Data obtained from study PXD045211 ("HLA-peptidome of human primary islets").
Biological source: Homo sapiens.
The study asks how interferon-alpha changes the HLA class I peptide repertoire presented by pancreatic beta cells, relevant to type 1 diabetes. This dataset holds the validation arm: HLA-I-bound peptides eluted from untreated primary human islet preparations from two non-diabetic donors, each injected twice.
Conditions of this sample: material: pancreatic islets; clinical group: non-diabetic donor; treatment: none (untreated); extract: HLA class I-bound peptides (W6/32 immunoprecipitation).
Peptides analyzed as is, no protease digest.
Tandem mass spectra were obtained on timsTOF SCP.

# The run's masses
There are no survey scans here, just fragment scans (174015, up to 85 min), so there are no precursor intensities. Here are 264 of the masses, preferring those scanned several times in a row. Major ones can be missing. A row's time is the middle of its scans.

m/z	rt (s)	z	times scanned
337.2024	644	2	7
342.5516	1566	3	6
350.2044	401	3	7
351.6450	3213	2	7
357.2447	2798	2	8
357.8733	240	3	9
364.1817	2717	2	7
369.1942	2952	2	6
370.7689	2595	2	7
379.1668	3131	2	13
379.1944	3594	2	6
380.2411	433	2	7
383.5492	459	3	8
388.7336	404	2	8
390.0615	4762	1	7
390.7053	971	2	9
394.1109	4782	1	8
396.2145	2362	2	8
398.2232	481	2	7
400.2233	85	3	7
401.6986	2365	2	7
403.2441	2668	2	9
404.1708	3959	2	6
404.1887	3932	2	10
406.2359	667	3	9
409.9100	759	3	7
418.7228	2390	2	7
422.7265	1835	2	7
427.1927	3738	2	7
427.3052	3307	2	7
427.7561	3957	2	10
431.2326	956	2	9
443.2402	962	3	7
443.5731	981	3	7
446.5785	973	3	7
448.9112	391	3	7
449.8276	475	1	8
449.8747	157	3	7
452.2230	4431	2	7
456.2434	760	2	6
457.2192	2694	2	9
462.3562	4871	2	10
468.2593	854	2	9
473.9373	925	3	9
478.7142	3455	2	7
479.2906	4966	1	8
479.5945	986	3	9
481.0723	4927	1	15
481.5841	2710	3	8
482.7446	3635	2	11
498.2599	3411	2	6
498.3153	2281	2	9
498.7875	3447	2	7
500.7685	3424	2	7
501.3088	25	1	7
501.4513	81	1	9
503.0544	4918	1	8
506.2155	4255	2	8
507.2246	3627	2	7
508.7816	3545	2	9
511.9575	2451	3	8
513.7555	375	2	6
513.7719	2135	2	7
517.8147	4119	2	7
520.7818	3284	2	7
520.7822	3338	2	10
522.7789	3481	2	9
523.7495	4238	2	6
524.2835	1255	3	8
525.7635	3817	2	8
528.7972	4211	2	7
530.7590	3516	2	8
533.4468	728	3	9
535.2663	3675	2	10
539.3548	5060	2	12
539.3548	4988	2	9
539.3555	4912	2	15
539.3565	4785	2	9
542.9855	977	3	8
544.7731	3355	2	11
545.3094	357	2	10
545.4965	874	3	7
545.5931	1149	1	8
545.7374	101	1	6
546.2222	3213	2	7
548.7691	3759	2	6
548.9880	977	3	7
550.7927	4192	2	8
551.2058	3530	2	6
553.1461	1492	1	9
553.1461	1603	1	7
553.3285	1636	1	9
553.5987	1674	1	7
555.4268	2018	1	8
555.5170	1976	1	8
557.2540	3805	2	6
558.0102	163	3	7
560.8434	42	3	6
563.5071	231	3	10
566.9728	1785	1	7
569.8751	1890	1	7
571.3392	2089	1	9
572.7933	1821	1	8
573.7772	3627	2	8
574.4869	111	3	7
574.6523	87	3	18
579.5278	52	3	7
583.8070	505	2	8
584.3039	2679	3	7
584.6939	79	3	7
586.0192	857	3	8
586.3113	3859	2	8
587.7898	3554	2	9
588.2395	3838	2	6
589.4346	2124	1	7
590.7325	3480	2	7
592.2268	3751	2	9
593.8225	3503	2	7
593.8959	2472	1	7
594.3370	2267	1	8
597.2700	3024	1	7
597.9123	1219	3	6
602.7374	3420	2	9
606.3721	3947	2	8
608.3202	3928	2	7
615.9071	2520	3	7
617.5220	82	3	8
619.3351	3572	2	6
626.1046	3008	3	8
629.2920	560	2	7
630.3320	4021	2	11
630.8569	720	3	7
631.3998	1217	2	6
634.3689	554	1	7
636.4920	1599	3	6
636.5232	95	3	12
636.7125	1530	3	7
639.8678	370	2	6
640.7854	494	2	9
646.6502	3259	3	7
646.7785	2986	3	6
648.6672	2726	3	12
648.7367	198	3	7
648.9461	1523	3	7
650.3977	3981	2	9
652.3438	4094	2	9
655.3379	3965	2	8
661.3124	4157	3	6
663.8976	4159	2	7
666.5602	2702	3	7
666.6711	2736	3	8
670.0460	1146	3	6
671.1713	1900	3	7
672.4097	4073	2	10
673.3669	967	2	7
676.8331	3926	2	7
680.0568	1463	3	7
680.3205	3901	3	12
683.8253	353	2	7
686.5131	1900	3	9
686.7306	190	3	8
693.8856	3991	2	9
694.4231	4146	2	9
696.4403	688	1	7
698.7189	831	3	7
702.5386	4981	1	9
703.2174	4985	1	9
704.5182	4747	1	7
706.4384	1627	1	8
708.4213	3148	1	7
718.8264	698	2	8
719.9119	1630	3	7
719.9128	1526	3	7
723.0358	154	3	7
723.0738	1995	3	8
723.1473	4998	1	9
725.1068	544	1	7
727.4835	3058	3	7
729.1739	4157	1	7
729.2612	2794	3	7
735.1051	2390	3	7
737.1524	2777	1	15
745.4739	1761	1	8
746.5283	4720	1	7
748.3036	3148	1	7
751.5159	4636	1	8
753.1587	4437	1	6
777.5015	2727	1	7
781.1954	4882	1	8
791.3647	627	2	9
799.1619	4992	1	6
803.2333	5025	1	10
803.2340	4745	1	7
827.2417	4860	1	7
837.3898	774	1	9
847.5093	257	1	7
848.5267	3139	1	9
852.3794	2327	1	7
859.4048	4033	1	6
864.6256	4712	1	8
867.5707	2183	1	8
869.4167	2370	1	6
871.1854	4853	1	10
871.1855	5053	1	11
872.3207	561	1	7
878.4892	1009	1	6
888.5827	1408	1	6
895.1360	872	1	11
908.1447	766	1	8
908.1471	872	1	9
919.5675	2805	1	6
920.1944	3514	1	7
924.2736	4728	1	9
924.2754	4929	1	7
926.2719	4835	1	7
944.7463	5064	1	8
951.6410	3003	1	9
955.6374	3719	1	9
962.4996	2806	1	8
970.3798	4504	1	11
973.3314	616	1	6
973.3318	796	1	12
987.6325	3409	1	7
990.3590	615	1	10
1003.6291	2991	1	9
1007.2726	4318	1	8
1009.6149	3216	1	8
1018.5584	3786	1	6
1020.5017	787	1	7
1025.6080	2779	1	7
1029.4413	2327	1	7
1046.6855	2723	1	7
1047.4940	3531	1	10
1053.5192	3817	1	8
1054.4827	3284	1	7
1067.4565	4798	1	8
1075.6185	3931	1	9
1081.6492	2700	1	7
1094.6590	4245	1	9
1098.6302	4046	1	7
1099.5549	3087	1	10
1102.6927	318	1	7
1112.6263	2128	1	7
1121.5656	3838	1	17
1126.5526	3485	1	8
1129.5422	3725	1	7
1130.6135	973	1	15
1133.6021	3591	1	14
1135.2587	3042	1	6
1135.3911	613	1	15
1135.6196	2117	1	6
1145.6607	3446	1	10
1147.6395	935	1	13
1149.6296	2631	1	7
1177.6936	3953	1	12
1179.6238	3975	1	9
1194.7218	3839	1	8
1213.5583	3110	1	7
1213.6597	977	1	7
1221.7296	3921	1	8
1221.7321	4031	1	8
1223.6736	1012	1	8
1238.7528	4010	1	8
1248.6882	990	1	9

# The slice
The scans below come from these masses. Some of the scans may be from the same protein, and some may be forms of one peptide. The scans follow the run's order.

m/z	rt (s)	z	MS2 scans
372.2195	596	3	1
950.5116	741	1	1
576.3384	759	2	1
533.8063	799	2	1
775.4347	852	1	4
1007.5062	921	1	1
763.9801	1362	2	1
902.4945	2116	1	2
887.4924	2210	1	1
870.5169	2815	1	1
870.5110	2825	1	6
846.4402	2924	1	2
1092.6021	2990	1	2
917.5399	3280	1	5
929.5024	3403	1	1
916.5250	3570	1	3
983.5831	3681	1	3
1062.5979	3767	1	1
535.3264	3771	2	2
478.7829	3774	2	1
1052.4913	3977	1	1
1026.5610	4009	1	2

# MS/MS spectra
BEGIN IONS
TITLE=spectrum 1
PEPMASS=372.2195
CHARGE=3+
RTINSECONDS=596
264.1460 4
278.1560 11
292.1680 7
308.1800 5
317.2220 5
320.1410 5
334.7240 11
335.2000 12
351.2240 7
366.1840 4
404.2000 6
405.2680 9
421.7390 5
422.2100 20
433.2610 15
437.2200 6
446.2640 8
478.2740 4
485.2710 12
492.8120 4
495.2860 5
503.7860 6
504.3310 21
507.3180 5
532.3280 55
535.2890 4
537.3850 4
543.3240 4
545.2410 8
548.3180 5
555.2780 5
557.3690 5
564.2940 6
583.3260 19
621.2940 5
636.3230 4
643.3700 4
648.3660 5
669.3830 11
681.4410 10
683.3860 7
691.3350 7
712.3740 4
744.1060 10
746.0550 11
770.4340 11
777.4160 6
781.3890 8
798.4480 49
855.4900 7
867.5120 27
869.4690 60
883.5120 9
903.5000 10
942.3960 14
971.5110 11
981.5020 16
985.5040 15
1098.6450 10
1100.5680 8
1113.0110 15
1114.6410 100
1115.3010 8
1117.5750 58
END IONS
Rank 1: RLYVHEAVK (confident, 99%)
Ions assigned: 1114.6410 = precursor | 869.4690 = b7 | 532.3280 = b4 | 798.4480 = b6 | 504.3310 = a4 | 583.3260 = y5 | 433.2610 = b3 | 335.2000 = b5^2+ | 770.4340 = a6 | 669.3830 = b5 | 405.2680 = a3 | 781.3890 = b6-17 | 446.2640 = y4 | 292.1680 = y5^2+ | 437.2200 = internal VHEA | 317.2220 = y3 | 366.1840 = internal VHE

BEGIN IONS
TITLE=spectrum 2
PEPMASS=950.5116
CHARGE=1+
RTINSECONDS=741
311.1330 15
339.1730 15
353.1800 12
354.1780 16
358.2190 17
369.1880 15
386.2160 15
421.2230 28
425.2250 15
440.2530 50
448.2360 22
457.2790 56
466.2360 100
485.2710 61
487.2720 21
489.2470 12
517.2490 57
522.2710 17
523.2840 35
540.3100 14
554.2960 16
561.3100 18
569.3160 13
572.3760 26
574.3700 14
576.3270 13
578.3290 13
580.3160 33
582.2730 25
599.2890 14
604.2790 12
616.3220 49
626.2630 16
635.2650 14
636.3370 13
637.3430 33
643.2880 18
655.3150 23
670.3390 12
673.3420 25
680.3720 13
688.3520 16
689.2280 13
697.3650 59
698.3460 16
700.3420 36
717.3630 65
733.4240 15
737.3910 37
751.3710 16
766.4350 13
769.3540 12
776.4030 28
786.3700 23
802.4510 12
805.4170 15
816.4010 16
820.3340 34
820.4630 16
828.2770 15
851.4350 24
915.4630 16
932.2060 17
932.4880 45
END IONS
Rank 1: VNTGLMTSK (confident, 99%)
Ions assigned: 466.2360 = y4 | 717.3630 = b7 | 485.2710 = b5 | 457.2790 = a5 | 616.3220 = b6 | 932.4880 = precursor-18 | 737.3910 = y7 | 700.3420 = b7-17 | 851.4350 = y8 | 561.3100 = y5-18 | 354.1780 = b4-18 | 599.2890 = b6-17 | 636.3370 = y6

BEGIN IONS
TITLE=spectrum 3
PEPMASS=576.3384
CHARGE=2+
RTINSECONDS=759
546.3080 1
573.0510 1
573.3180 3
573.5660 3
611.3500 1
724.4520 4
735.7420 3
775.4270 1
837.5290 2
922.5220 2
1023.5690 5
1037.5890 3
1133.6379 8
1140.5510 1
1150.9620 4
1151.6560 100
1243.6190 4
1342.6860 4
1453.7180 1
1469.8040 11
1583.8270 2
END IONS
Rank 1: KTFTKWVNK (probable, 90%)
Ions assigned: 1151.6560 = precursor | 1023.5690 = y8 | 922.5220 = y7 | 546.3080 = y4 | 775.4270 = y6

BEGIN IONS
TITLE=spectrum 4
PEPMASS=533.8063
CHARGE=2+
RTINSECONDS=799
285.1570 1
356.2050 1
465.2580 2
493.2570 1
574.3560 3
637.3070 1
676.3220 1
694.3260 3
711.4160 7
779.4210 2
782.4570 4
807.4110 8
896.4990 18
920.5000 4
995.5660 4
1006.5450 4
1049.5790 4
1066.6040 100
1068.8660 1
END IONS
Rank 1: AVNAHSNILK (confident, 99%)
Ions assigned: 1066.6040 = precursor | 896.4990 = y8 | 807.4110 = b8 | 711.4160 = y6 | 782.4570 = y7 | 995.5660 = y9 | 920.5000 = b9 | 694.3260 = b7 | 574.3560 = y5 | 779.4210 = a8 | 465.2580 = a5 | 493.2570 = b5 | 676.3220 = b7-18 | 285.1570 = b3

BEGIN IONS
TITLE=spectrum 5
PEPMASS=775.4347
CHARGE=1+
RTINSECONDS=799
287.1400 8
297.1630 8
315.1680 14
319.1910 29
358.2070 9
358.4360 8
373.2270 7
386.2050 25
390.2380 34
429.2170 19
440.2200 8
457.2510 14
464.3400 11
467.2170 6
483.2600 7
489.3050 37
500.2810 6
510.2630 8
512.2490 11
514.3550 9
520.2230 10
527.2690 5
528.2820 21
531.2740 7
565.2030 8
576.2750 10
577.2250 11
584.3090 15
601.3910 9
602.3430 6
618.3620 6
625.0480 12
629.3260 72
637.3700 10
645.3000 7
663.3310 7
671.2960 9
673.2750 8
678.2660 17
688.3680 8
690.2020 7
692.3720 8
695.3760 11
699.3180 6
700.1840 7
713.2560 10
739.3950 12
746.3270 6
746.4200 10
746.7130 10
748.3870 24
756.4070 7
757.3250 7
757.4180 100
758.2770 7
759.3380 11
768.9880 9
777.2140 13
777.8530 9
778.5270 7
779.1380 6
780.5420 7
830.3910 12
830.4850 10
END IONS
Rank 1: ASQVAATK (confident, 99%)
Ions assigned: 757.4180 = precursor-18 | 629.3260 = b7 | 489.3050 = y5 | 390.2380 = y4 | 319.1910 = y3 | 386.2050 = b4 | 528.2820 = b6 | 457.2510 = b5 | 315.1680 = internal SQV | 358.2070 = a4 | 287.1400 = b3 | 510.2630 = b6-18 | 440.2200 = b5-17 | 297.1630 = internal SQV-18 | 500.2810 = a6

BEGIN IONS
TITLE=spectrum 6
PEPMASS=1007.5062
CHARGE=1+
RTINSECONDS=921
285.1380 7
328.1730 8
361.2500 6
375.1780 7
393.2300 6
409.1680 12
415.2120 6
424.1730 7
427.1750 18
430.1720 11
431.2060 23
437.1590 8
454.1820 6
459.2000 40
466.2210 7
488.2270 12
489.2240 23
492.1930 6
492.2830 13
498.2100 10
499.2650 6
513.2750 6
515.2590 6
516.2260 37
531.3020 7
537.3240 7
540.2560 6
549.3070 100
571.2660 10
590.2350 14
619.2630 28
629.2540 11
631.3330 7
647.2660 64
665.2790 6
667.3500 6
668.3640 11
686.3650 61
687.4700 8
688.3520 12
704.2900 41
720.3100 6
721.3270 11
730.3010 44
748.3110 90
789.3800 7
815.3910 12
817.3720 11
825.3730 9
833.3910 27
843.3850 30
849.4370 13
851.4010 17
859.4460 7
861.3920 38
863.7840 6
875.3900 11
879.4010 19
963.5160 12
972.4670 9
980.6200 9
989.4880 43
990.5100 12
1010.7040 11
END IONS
Rank 1: GTYHGMTLK (confident, 99%)
Ions assigned: 549.3070 = y5 | 748.3110 = b7 | 647.2660 = b6 | 686.3650 = y6 | 730.3010 = b7-18 | 989.4880 = precursor-18 | 459.2000 = b4 | 861.3920 = b8 | 516.2260 = b5 | 843.3850 = b8-18 | 619.2630 = a6 | 833.3910 = a8 | 431.2060 = a4 | 427.1750 = internal HGMT | 492.2830 = y4 | 849.4370 = y7 | 488.2270 = a5 | 629.2540 = b6-18 | 668.3640 = y6-18 | 498.2100 = b5-18 | 531.3020 = y5-18 | 361.2500 = y3 | 720.3100 = a7

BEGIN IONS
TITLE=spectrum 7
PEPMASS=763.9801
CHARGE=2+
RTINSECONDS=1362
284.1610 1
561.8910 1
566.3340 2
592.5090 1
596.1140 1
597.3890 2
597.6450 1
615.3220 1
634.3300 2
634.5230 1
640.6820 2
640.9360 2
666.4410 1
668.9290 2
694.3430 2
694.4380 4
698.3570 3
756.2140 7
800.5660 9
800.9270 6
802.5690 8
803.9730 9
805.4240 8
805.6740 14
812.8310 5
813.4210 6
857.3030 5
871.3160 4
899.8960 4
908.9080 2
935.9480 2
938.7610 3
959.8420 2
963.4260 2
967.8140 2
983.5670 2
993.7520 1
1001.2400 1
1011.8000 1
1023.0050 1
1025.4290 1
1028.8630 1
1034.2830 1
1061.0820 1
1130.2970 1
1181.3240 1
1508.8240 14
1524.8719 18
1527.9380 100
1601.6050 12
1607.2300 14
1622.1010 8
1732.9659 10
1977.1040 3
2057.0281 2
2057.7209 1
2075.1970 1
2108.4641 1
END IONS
Rank 1: unidentified

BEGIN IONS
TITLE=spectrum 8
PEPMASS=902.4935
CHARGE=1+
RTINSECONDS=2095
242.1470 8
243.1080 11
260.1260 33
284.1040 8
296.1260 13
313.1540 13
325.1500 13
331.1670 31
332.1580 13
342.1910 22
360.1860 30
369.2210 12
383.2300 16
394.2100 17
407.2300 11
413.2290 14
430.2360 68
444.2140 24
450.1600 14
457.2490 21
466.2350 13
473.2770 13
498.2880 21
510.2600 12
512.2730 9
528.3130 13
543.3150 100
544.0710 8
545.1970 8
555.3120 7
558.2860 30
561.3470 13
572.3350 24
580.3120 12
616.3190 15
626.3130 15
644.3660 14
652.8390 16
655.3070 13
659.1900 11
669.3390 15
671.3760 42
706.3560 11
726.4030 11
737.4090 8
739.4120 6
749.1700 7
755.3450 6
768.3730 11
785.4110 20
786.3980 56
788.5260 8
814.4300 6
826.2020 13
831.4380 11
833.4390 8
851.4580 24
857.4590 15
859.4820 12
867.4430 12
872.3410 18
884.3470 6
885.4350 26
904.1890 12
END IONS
Rank 1: STAAVIQNV (confident, 99%)
Ions assigned: 543.3150 = b6 | 430.2360 = b5 | 671.3760 = b7 | 260.1260 = b3 | 331.1670 = b4 | 360.1860 = y3 | 885.4350 = precursor-17 | 572.3350 = y5 | 785.4110 = b8 | 313.1540 = b4-18 | 473.2770 = y4 | 768.3730 = b8-17 | 242.1470 = internal AAV | 555.3120 = y5-17

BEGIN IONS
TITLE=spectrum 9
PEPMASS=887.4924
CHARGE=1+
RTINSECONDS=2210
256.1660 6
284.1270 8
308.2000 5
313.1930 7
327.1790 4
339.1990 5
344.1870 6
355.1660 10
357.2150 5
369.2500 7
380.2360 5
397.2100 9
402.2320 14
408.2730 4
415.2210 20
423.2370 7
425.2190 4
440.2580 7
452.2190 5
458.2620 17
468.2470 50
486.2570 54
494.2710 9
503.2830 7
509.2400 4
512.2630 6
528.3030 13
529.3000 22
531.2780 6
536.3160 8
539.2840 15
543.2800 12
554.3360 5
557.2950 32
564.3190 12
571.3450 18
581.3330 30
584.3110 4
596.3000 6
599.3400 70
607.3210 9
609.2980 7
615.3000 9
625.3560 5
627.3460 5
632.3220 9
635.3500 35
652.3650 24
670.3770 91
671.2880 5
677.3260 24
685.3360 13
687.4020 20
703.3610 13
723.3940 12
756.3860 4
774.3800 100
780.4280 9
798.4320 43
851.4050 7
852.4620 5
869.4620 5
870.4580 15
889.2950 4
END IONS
Rank 1: AIATELAQA (confident, 98%)
Ions assigned: 670.3770 = b7 | 599.3400 = b6 | 486.2570 = b5 | 468.2470 = b5-18 | 798.4320 = b8 | 581.3330 = b6-18 | 652.3650 = b7-18 | 415.2210 = internal IATE | 571.3450 = a6 | 458.2620 = a5 | 870.4580 = precursor-17 | 402.2320 = y4 | 703.3610 = y7 | 632.3220 = y6 | 615.3000 = y6-17 | 780.4280 = b8-18 | 344.1870 = internal TEL | 531.2780 = y5 | 256.1660 = b3 | 869.4620 = precursor-18 | 357.2150 = b4 | 339.1990 = b4-18
Apparently also in the isolation window: LPPAGQASF/1 at m/z 887.47, with 308.2000 = b3 | 452.2190 = y4 | 509.2400 = y5 | 564.3190 = b6 | 635.3500 = b7 | 677.3260 = y7 | 774.3800 = y8

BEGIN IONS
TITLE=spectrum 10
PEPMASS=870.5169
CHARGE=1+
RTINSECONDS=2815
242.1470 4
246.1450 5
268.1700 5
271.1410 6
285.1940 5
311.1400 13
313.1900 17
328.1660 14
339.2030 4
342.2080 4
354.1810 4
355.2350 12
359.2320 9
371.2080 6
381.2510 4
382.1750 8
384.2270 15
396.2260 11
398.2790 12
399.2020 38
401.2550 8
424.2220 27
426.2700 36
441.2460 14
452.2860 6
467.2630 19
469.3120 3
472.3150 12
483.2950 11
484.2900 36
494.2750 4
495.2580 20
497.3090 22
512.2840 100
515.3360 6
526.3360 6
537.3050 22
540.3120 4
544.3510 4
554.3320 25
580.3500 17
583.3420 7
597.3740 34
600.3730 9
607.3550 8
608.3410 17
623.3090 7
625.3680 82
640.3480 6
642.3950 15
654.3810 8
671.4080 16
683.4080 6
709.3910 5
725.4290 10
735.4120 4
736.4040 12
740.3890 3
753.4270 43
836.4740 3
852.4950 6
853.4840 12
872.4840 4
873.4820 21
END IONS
Rank 1: AQAGALLQV (probable, 90%) / QAAQLLQV (unlikely, 10%)
Ions assigned under the best match: 512.2840 = b6 | 625.3680 = b7 | 753.4270 = b8 | 399.2020 = b5 | 484.2900 = a6 | 426.2700 = internal ALLQ | 597.3740 = a7 | 495.2580 = b6-17 | 313.1900 = internal AGAL | 608.3410 = b7-17 | 671.4080 = y7 | 328.1660 = b4 | 311.1400 = b4-17 | 853.4840 = precursor-17 | 736.4040 = b8-17 | 472.3150 = y4 | 355.2350 = internal LLQ | 725.4290 = a8 | 600.3730 = y6 | 359.2320 = y3 | 607.3550 = b7-18 | 654.3810 = y7-17 | 382.1750 = b5-17 | 583.3420 = y6-17 | 852.4950 = precursor-18 | 371.2080 = a5 | 271.1410 = b3 | 246.1450 = y2 | 242.1470 = internal LQ | 494.2750 = b6-18 | 735.4120 = b8-18

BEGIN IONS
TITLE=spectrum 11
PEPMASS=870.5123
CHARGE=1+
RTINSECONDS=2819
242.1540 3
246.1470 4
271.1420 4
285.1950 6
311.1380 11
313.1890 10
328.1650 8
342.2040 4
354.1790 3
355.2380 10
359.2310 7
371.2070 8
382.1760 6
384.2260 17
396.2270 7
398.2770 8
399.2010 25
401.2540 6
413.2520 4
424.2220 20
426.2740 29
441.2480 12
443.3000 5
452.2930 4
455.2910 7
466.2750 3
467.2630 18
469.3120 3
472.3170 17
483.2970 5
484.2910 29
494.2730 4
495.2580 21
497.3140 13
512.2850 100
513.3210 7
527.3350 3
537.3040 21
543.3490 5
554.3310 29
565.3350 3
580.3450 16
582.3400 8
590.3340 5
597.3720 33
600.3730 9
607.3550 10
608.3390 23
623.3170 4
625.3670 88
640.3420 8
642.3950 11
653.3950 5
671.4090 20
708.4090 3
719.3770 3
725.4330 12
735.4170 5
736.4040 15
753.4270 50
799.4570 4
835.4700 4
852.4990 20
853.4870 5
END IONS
The same precursor as scan 10 and at about the same time. The peaks in common include scan 10's b6, b7, b8, y2, y3, y4, y6 and y7.
Rank 1: AQAGALLQV (confident, 98%)
Ions assigned: 512.2850 = b6 | 625.3670 = b7 | 753.4270 = b8 | 597.3720 = a7 | 484.2910 = a6 | 426.2740 = internal ALLQ | 399.2010 = b5 | 608.3390 = b7-17 | 495.2580 = b6-17 | 852.4990 = precursor-18 | 671.4090 = y7 | 472.3170 = y4 | 736.4040 = b8-17 | 725.4330 = a8 | 311.1380 = b4-17 | 607.3550 = b7-18 | 355.2380 = internal LLQ | 313.1890 = internal AGAL | 600.3730 = y6 | 371.2070 = a5 | 328.1650 = b4 | 359.2310 = y3 | 455.2910 = y4-17 | 382.1760 = b5-17 | 853.4870 = precursor-17 | 543.3490 = y5 | 735.4170 = b8-18 | 271.1420 = b3 | 799.4570 = y8 | 246.1470 = y2 | 494.2730 = b6-18 | 242.1540 = internal LQ

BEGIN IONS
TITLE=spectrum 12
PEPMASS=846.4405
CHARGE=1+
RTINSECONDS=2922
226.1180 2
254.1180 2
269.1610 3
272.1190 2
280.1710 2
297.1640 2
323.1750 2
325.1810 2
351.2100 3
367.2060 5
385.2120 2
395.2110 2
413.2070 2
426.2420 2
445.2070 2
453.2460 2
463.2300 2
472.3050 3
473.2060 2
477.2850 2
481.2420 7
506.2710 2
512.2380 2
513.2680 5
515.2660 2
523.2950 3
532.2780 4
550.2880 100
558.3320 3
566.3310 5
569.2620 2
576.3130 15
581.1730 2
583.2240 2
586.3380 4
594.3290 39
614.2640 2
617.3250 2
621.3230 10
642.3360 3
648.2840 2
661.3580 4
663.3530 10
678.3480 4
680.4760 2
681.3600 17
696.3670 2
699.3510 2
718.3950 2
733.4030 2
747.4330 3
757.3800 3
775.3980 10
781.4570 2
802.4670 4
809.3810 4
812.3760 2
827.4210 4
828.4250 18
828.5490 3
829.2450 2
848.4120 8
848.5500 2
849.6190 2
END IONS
Rank 1: APGAPSLSF (confident, 99%)
Ions assigned: 550.2880 = y5 | 594.3290 = b7 | 828.4250 = precursor-18 | 681.3600 = b8 | 576.3130 = b7-18 | 775.3980 = y8 | 621.3230 = y6 | 663.3530 = b8-18 | 481.2420 = b6 | 566.3310 = a7 | 532.2780 = y5-18 | 678.3480 = y7 | 523.2950 = internal PGAPSL | 269.1610 = a4 | 757.3800 = y8-18 | 323.1750 = internal PGAP | 463.2300 = b6-18 | 297.1640 = b4 | 385.2120 = internal PSLS | 453.2460 = y4 | 226.1180 = b3

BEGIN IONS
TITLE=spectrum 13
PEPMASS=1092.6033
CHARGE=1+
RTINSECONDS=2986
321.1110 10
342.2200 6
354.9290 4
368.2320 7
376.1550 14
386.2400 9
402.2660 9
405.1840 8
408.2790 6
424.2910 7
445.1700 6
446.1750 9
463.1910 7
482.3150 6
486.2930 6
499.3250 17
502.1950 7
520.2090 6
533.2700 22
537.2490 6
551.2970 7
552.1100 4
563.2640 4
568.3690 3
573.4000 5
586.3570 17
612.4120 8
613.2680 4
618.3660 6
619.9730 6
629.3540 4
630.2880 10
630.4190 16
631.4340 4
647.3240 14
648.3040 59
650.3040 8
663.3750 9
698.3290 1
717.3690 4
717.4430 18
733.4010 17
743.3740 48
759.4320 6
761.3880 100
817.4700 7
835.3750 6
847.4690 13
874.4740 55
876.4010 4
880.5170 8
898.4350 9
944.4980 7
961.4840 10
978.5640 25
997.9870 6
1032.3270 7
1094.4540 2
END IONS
Rank 1: DPYSGKLISL (confident, 99%)
Ions assigned: 761.3880 = b7 | 648.3040 = b6 | 874.4740 = b8 | 743.3740 = b7-18 | 533.2700 = internal PYSGK | 717.4430 = y7 | 733.4010 = a7 | 630.4190 = y6 | 376.1550 = b3 | 630.2880 = b6-18 | 386.2400 = internal SGKL | 612.4120 = y6-18 | 405.1840 = internal PYSG | 880.5170 = y8 | 463.1910 = b4 | 502.1950 = b5-18 | 944.4980 = b9-17 | 520.2090 = b5 | 573.4000 = y5

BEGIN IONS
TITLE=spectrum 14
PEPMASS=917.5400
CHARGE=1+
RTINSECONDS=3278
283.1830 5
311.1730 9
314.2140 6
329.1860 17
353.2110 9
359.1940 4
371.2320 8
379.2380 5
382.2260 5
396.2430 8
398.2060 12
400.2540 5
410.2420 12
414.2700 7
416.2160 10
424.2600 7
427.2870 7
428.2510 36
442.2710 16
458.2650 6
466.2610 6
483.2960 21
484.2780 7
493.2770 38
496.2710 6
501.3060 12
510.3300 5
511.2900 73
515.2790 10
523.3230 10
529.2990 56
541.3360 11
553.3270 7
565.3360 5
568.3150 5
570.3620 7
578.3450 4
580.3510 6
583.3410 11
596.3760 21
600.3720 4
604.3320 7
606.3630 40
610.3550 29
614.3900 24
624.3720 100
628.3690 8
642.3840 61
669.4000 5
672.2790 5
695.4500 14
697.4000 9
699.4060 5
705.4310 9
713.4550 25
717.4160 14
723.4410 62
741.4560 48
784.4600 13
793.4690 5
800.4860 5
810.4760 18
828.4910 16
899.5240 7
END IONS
Rank 1: SLLGGTLVSA (confident, 99%)
Ions assigned: 624.3720 = b7-18 | 511.2900 = b6-18 | 723.4410 = b8-18 | 642.3840 = b7 | 529.2990 = b6 | 741.4560 = b8 | 428.2510 = b5 | 713.4550 = a8 | 614.3900 = a7 | 810.4760 = b9-18 | 329.1860 = internal LGGT | 828.4910 = b9 | 717.4160 = y8 | 501.3060 = a6 | 410.2420 = b5-18 | 371.2320 = b4 | 899.5240 = precursor-18 | 604.3320 = y7 | 314.2140 = internal TLV | 699.4060 = y8-18 | 800.4860 = a9 | 400.2540 = a5

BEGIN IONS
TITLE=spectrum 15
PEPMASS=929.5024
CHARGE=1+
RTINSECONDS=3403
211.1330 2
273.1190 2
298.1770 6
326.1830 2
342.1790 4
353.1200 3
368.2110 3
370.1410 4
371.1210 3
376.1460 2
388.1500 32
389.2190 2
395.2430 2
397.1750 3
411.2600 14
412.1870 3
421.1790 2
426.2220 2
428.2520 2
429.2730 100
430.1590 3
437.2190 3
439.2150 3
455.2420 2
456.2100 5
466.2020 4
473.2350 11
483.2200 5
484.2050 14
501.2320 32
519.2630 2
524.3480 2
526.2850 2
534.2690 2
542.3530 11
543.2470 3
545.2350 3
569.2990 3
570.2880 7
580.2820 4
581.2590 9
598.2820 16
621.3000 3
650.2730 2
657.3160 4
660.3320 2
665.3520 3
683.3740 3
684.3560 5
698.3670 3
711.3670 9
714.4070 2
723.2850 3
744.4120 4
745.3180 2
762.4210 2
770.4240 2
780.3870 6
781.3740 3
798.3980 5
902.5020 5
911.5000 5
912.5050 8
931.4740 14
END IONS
Rank 1: NASDLPLSI (confident, 99%)
Ions assigned: 429.2730 = y4 | 501.2320 = b5 | 388.1500 = b4 | 598.2820 = b6 | 484.2050 = b5-17 | 411.2600 = y4-18 | 542.3530 = y5 | 473.2350 = a5 | 711.3670 = b7 | 581.2590 = b6-17 | 570.2880 = a6 | 780.3870 = b8-18 | 298.1770 = internal PLS | 483.2200 = b5-18 | 798.3980 = b8 | 744.4120 = y7 | 371.1210 = b4-17 | 683.3740 = a7 | 781.3740 = b8-17 | 273.1190 = b3 | 524.3480 = y5-18

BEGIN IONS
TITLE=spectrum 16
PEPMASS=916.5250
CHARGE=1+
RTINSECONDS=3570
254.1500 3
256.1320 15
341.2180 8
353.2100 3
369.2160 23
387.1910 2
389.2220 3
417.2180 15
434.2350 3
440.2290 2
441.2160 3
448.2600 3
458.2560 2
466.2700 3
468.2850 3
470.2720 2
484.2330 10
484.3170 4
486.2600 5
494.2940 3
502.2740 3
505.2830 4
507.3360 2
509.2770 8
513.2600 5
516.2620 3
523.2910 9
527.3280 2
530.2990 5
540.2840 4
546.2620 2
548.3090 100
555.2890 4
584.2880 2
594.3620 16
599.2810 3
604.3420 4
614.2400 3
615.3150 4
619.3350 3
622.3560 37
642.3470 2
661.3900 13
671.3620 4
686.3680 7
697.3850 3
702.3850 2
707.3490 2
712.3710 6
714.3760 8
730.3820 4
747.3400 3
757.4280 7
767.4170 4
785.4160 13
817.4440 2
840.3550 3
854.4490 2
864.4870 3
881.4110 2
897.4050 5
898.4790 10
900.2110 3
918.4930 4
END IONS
Rank 1: SPALPGVYL (confident, 99%)
Ions assigned: 548.3090 = y5 | 622.3560 = b7 | 369.2160 = b4 | 594.3620 = a7 | 256.1320 = b3 | 417.2180 = internal PGVY | 785.4160 = b8 | 661.3900 = y6 | 523.2910 = b6 | 341.2180 = a4 | 757.4280 = a8 | 505.2830 = b6-18 | 767.4170 = b8-18 | 604.3420 = b7-18 | 448.2600 = b5-18 | 466.2700 = b5 | 254.1500 = internal PGV

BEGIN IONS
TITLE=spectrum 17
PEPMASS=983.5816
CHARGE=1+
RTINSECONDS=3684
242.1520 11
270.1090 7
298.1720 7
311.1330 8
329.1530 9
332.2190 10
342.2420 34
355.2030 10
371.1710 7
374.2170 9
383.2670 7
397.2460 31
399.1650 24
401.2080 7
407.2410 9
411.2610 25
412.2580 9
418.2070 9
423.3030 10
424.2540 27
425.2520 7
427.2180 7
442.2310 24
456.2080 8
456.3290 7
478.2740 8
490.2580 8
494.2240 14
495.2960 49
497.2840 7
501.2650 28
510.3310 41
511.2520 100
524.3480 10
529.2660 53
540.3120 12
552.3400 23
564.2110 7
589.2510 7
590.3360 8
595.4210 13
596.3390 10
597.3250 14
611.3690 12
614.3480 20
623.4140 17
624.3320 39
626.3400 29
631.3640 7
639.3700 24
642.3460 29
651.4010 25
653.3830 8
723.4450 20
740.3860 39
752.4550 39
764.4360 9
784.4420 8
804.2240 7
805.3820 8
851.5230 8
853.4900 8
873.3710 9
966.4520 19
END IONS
Rank 1: IQAESIPLI (confident, 99%)
Ions assigned: 511.2520 = b5-18 | 529.2660 = b5 | 342.2420 = y3 | 642.3460 = b6 | 501.2650 = a5 | 442.2310 = b4 | 614.3480 = a6 | 242.1520 = b2 | 524.3480 = y5-18 | 329.1530 = internal QAE | 311.1330 = internal QAE-18 | 401.2080 = internal AESI | 427.2180 = internal ESIP
Apparently also in the isolation window: LSPLVLEVD/1 at m/z 984.57, with 411.2610 = b4 | 510.3310 = b5 | 623.4140 = b6 | 752.4550 = b7 | 784.4420 = y7 | 851.5230 = b8

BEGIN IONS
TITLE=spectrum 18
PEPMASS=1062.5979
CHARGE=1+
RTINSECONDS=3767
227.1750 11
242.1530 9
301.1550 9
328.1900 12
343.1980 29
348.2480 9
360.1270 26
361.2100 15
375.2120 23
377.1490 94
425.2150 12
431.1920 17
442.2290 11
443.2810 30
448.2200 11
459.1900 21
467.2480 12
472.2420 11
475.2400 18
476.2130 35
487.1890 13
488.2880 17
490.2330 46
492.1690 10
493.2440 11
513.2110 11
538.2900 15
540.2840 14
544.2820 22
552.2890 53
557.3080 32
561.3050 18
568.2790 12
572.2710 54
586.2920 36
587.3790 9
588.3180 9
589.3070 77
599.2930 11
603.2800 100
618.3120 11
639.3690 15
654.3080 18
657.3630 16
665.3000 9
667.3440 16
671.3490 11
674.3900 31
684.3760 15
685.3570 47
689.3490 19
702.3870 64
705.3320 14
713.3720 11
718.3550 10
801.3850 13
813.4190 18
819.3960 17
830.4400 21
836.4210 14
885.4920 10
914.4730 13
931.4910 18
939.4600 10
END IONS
Rank 1: LLFNDVQTL (confident, 99%)
Ions assigned: 377.1490 = internal FND | 702.3870 = b6 | 685.3570 = b6-17 | 490.2330 = internal LFND | 586.2920 = b5-17 | 476.2130 = internal FNDV | 674.3900 = a6 | 343.1980 = y3-18 | 830.4400 = b7 | 689.3490 = y6 | 813.4190 = b7-17 | 931.4910 = b8 | 488.2880 = b4 | 819.3960 = y7-17 | 684.3760 = b6-18 | 361.2100 = y3 | 836.4210 = y7 | 914.4730 = b8-17 | 671.3490 = y6-18 | 227.1750 = b2

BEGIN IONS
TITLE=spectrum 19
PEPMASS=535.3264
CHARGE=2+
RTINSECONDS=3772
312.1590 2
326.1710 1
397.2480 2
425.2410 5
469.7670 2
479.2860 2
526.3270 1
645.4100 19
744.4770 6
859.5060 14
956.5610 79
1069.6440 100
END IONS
Rank 1: LPDVPRIFL (confident, 99%)
Ions assigned: 1069.6440 = precursor | 956.5610 = y8 | 645.4100 = y5 | 859.5060 = y7 | 744.4770 = y6 | 425.2410 = b4 | 397.2480 = a4 | 312.1590 = internal PDV | 326.1710 = b3 | 526.3270 = precursor-18^2+

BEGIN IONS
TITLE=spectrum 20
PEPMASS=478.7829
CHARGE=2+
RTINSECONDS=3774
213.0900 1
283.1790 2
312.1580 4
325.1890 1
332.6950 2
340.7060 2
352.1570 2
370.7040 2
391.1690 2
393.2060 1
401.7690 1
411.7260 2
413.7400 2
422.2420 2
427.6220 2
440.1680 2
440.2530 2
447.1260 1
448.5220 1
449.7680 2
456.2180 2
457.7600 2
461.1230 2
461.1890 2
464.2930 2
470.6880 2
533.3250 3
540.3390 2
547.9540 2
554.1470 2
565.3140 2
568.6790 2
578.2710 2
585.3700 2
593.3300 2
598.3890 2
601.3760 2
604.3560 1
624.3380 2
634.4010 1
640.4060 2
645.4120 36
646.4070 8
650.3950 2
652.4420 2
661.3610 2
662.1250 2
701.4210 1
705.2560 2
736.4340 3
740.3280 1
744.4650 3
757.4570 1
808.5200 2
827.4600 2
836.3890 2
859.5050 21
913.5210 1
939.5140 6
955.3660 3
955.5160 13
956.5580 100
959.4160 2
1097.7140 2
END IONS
Against scan 19, this peptide measures about 113.09 Da lighter. The peaks in common include scan 19's y5 and y7. Shifted by that mass: scan 19's b3 to 213.0900 (b2 here), b4 to 312.1580 (b3 here).
Rank 1: PDVPRIFL (likely, 75%)
Ions assigned: 956.5580 = precursor | 645.4120 = y5 | 859.5050 = y7 | 646.4070 = y5 iso1 | 312.1580 = b3 | 661.3610 = b6-17 | 565.3140 = b5 | 213.0900 = b2

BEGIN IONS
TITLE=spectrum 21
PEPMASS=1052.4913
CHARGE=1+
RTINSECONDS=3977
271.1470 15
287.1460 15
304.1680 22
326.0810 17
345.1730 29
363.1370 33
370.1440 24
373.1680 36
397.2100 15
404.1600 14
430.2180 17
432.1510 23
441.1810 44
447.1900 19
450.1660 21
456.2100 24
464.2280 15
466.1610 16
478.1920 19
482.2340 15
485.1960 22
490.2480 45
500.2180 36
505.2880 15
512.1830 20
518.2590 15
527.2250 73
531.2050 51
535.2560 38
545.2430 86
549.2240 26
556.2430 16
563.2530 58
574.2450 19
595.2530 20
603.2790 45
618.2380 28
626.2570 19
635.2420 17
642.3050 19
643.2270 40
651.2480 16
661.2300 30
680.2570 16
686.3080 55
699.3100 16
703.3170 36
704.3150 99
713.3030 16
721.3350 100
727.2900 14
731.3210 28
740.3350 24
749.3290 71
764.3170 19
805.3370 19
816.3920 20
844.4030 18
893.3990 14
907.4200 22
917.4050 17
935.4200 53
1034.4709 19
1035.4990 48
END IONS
Rank 1: GM[+15.9949]ASSIWWV (likely, 80%) / GM[+15.9949]ASSLWWV (unlikely, 20%)
Ions assigned under the best match: 721.3350 = a7 | 545.2430 = b6-18 | 749.3290 = b7 | 563.2530 = b6 | 935.4200 = b8 | 490.2480 = y3 | 535.2560 = a6 | 363.1370 = b4 | 731.3210 = b7-18 | 432.1510 = b5-18 | 907.4200 = a8 | 304.1680 = y2 | 450.1660 = b5 | 1034.4709 = precursor-18 | 917.4050 = b8-18

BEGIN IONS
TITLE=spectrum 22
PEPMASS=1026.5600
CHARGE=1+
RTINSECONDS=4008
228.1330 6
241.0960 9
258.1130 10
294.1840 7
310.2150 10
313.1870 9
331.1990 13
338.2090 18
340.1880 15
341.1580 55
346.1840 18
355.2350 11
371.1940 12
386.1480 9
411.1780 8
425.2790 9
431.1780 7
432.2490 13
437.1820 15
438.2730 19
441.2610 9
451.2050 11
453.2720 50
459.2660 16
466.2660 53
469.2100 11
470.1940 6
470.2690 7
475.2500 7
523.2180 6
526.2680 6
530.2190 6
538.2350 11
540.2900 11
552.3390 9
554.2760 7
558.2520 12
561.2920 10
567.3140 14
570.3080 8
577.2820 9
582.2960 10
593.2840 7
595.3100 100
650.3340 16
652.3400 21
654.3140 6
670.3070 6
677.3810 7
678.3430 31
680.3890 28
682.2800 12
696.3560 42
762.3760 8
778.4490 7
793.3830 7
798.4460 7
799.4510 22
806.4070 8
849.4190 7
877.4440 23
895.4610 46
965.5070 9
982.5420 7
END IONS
Rank 1: [-17.0265]-QLLQETQAL (confident, 99%)
Ions assigned: 595.3100 = b5 | 466.2660 = b4 | 895.4610 = b8 | 696.3560 = b6 | 678.3430 = b6-18 | 877.4440 = b8-18 | 438.2730 = a4 | 338.2090 = b3 | 567.3140 = a5 | 331.1990 = y3 | 432.2490 = y4 | 371.1940 = internal LQE | 355.2350 = internal LLQ | 310.2150 = a3 | 561.2920 = y5 | 313.1870 = y3-18 | 806.4070 = b7-18

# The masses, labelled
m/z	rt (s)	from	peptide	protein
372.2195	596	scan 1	RLYVHEAVK	PLEC
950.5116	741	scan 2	VNTGLMTSK	CLIP4
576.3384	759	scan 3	KTFTKWVNK	PLEC (or a close relative)
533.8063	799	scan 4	AVNAHSNILK	IMMT
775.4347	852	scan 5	ASQVAATK	PLEC
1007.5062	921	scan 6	GTYHGMTLK	CDC73
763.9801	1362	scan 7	unassigned	-
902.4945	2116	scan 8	STAAVIQNV	NFRKB
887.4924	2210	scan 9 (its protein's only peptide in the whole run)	AIATELAQA	DNAAF5 (rests on one peptide)
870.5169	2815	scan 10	AQAGALLQV	OBSL1
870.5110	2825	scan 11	AQAGALLQV	OBSL1
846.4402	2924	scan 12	APGAPSLSF	OBSL1
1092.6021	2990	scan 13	DPYSGKLISL	PLEC
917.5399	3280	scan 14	SLLGGTLVSA	SLC67A1
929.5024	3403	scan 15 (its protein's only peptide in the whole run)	NASDLPLSI	HSPA4 (rests on one peptide)
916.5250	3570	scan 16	SPALPGVYL	SLC67A1
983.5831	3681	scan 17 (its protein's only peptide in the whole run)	IQAESIPLI	DDX1 (rests on one peptide)
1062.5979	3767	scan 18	LLFNDVQTL	PLEC
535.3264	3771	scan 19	LPDVPRIFL	SLC67A1
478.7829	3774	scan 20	PDVPRIFL (uncertain)	SLC67A1, if the peptide is right
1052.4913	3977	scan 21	GM[+15.9949]ASSIWWV (I or L uncertain)	FZD5 (or a close relative)
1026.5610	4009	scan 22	[-17.0265]-QLLQETQAL	PLEC

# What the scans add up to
- Scans 1, 3, 5, 13, 18 and 22: 6 peptides of Plectin (PLEC, Q15149). These scans cover residues 183-191, 588-596, 2620-2628, 2754-2761, 3543-3551 and 4153-4162 of its 4684 residues. 1 of the peptides could also come from a close relative.
- Scans 10, 11 and 12: 2 peptides of Obscurin-like protein 1 (OBSL1, O75147). These scans cover residues 218-226 and 1250-1258 of its 1896 residues.
- Scans 14, 16 and 19: 3 peptides of Solute carrier family 67 member A1 (SLC67A1, Q96BI1). These scans cover residues 111-119, 168-177 and 237-245 of its 424 residues. Scan 20 may belong here too.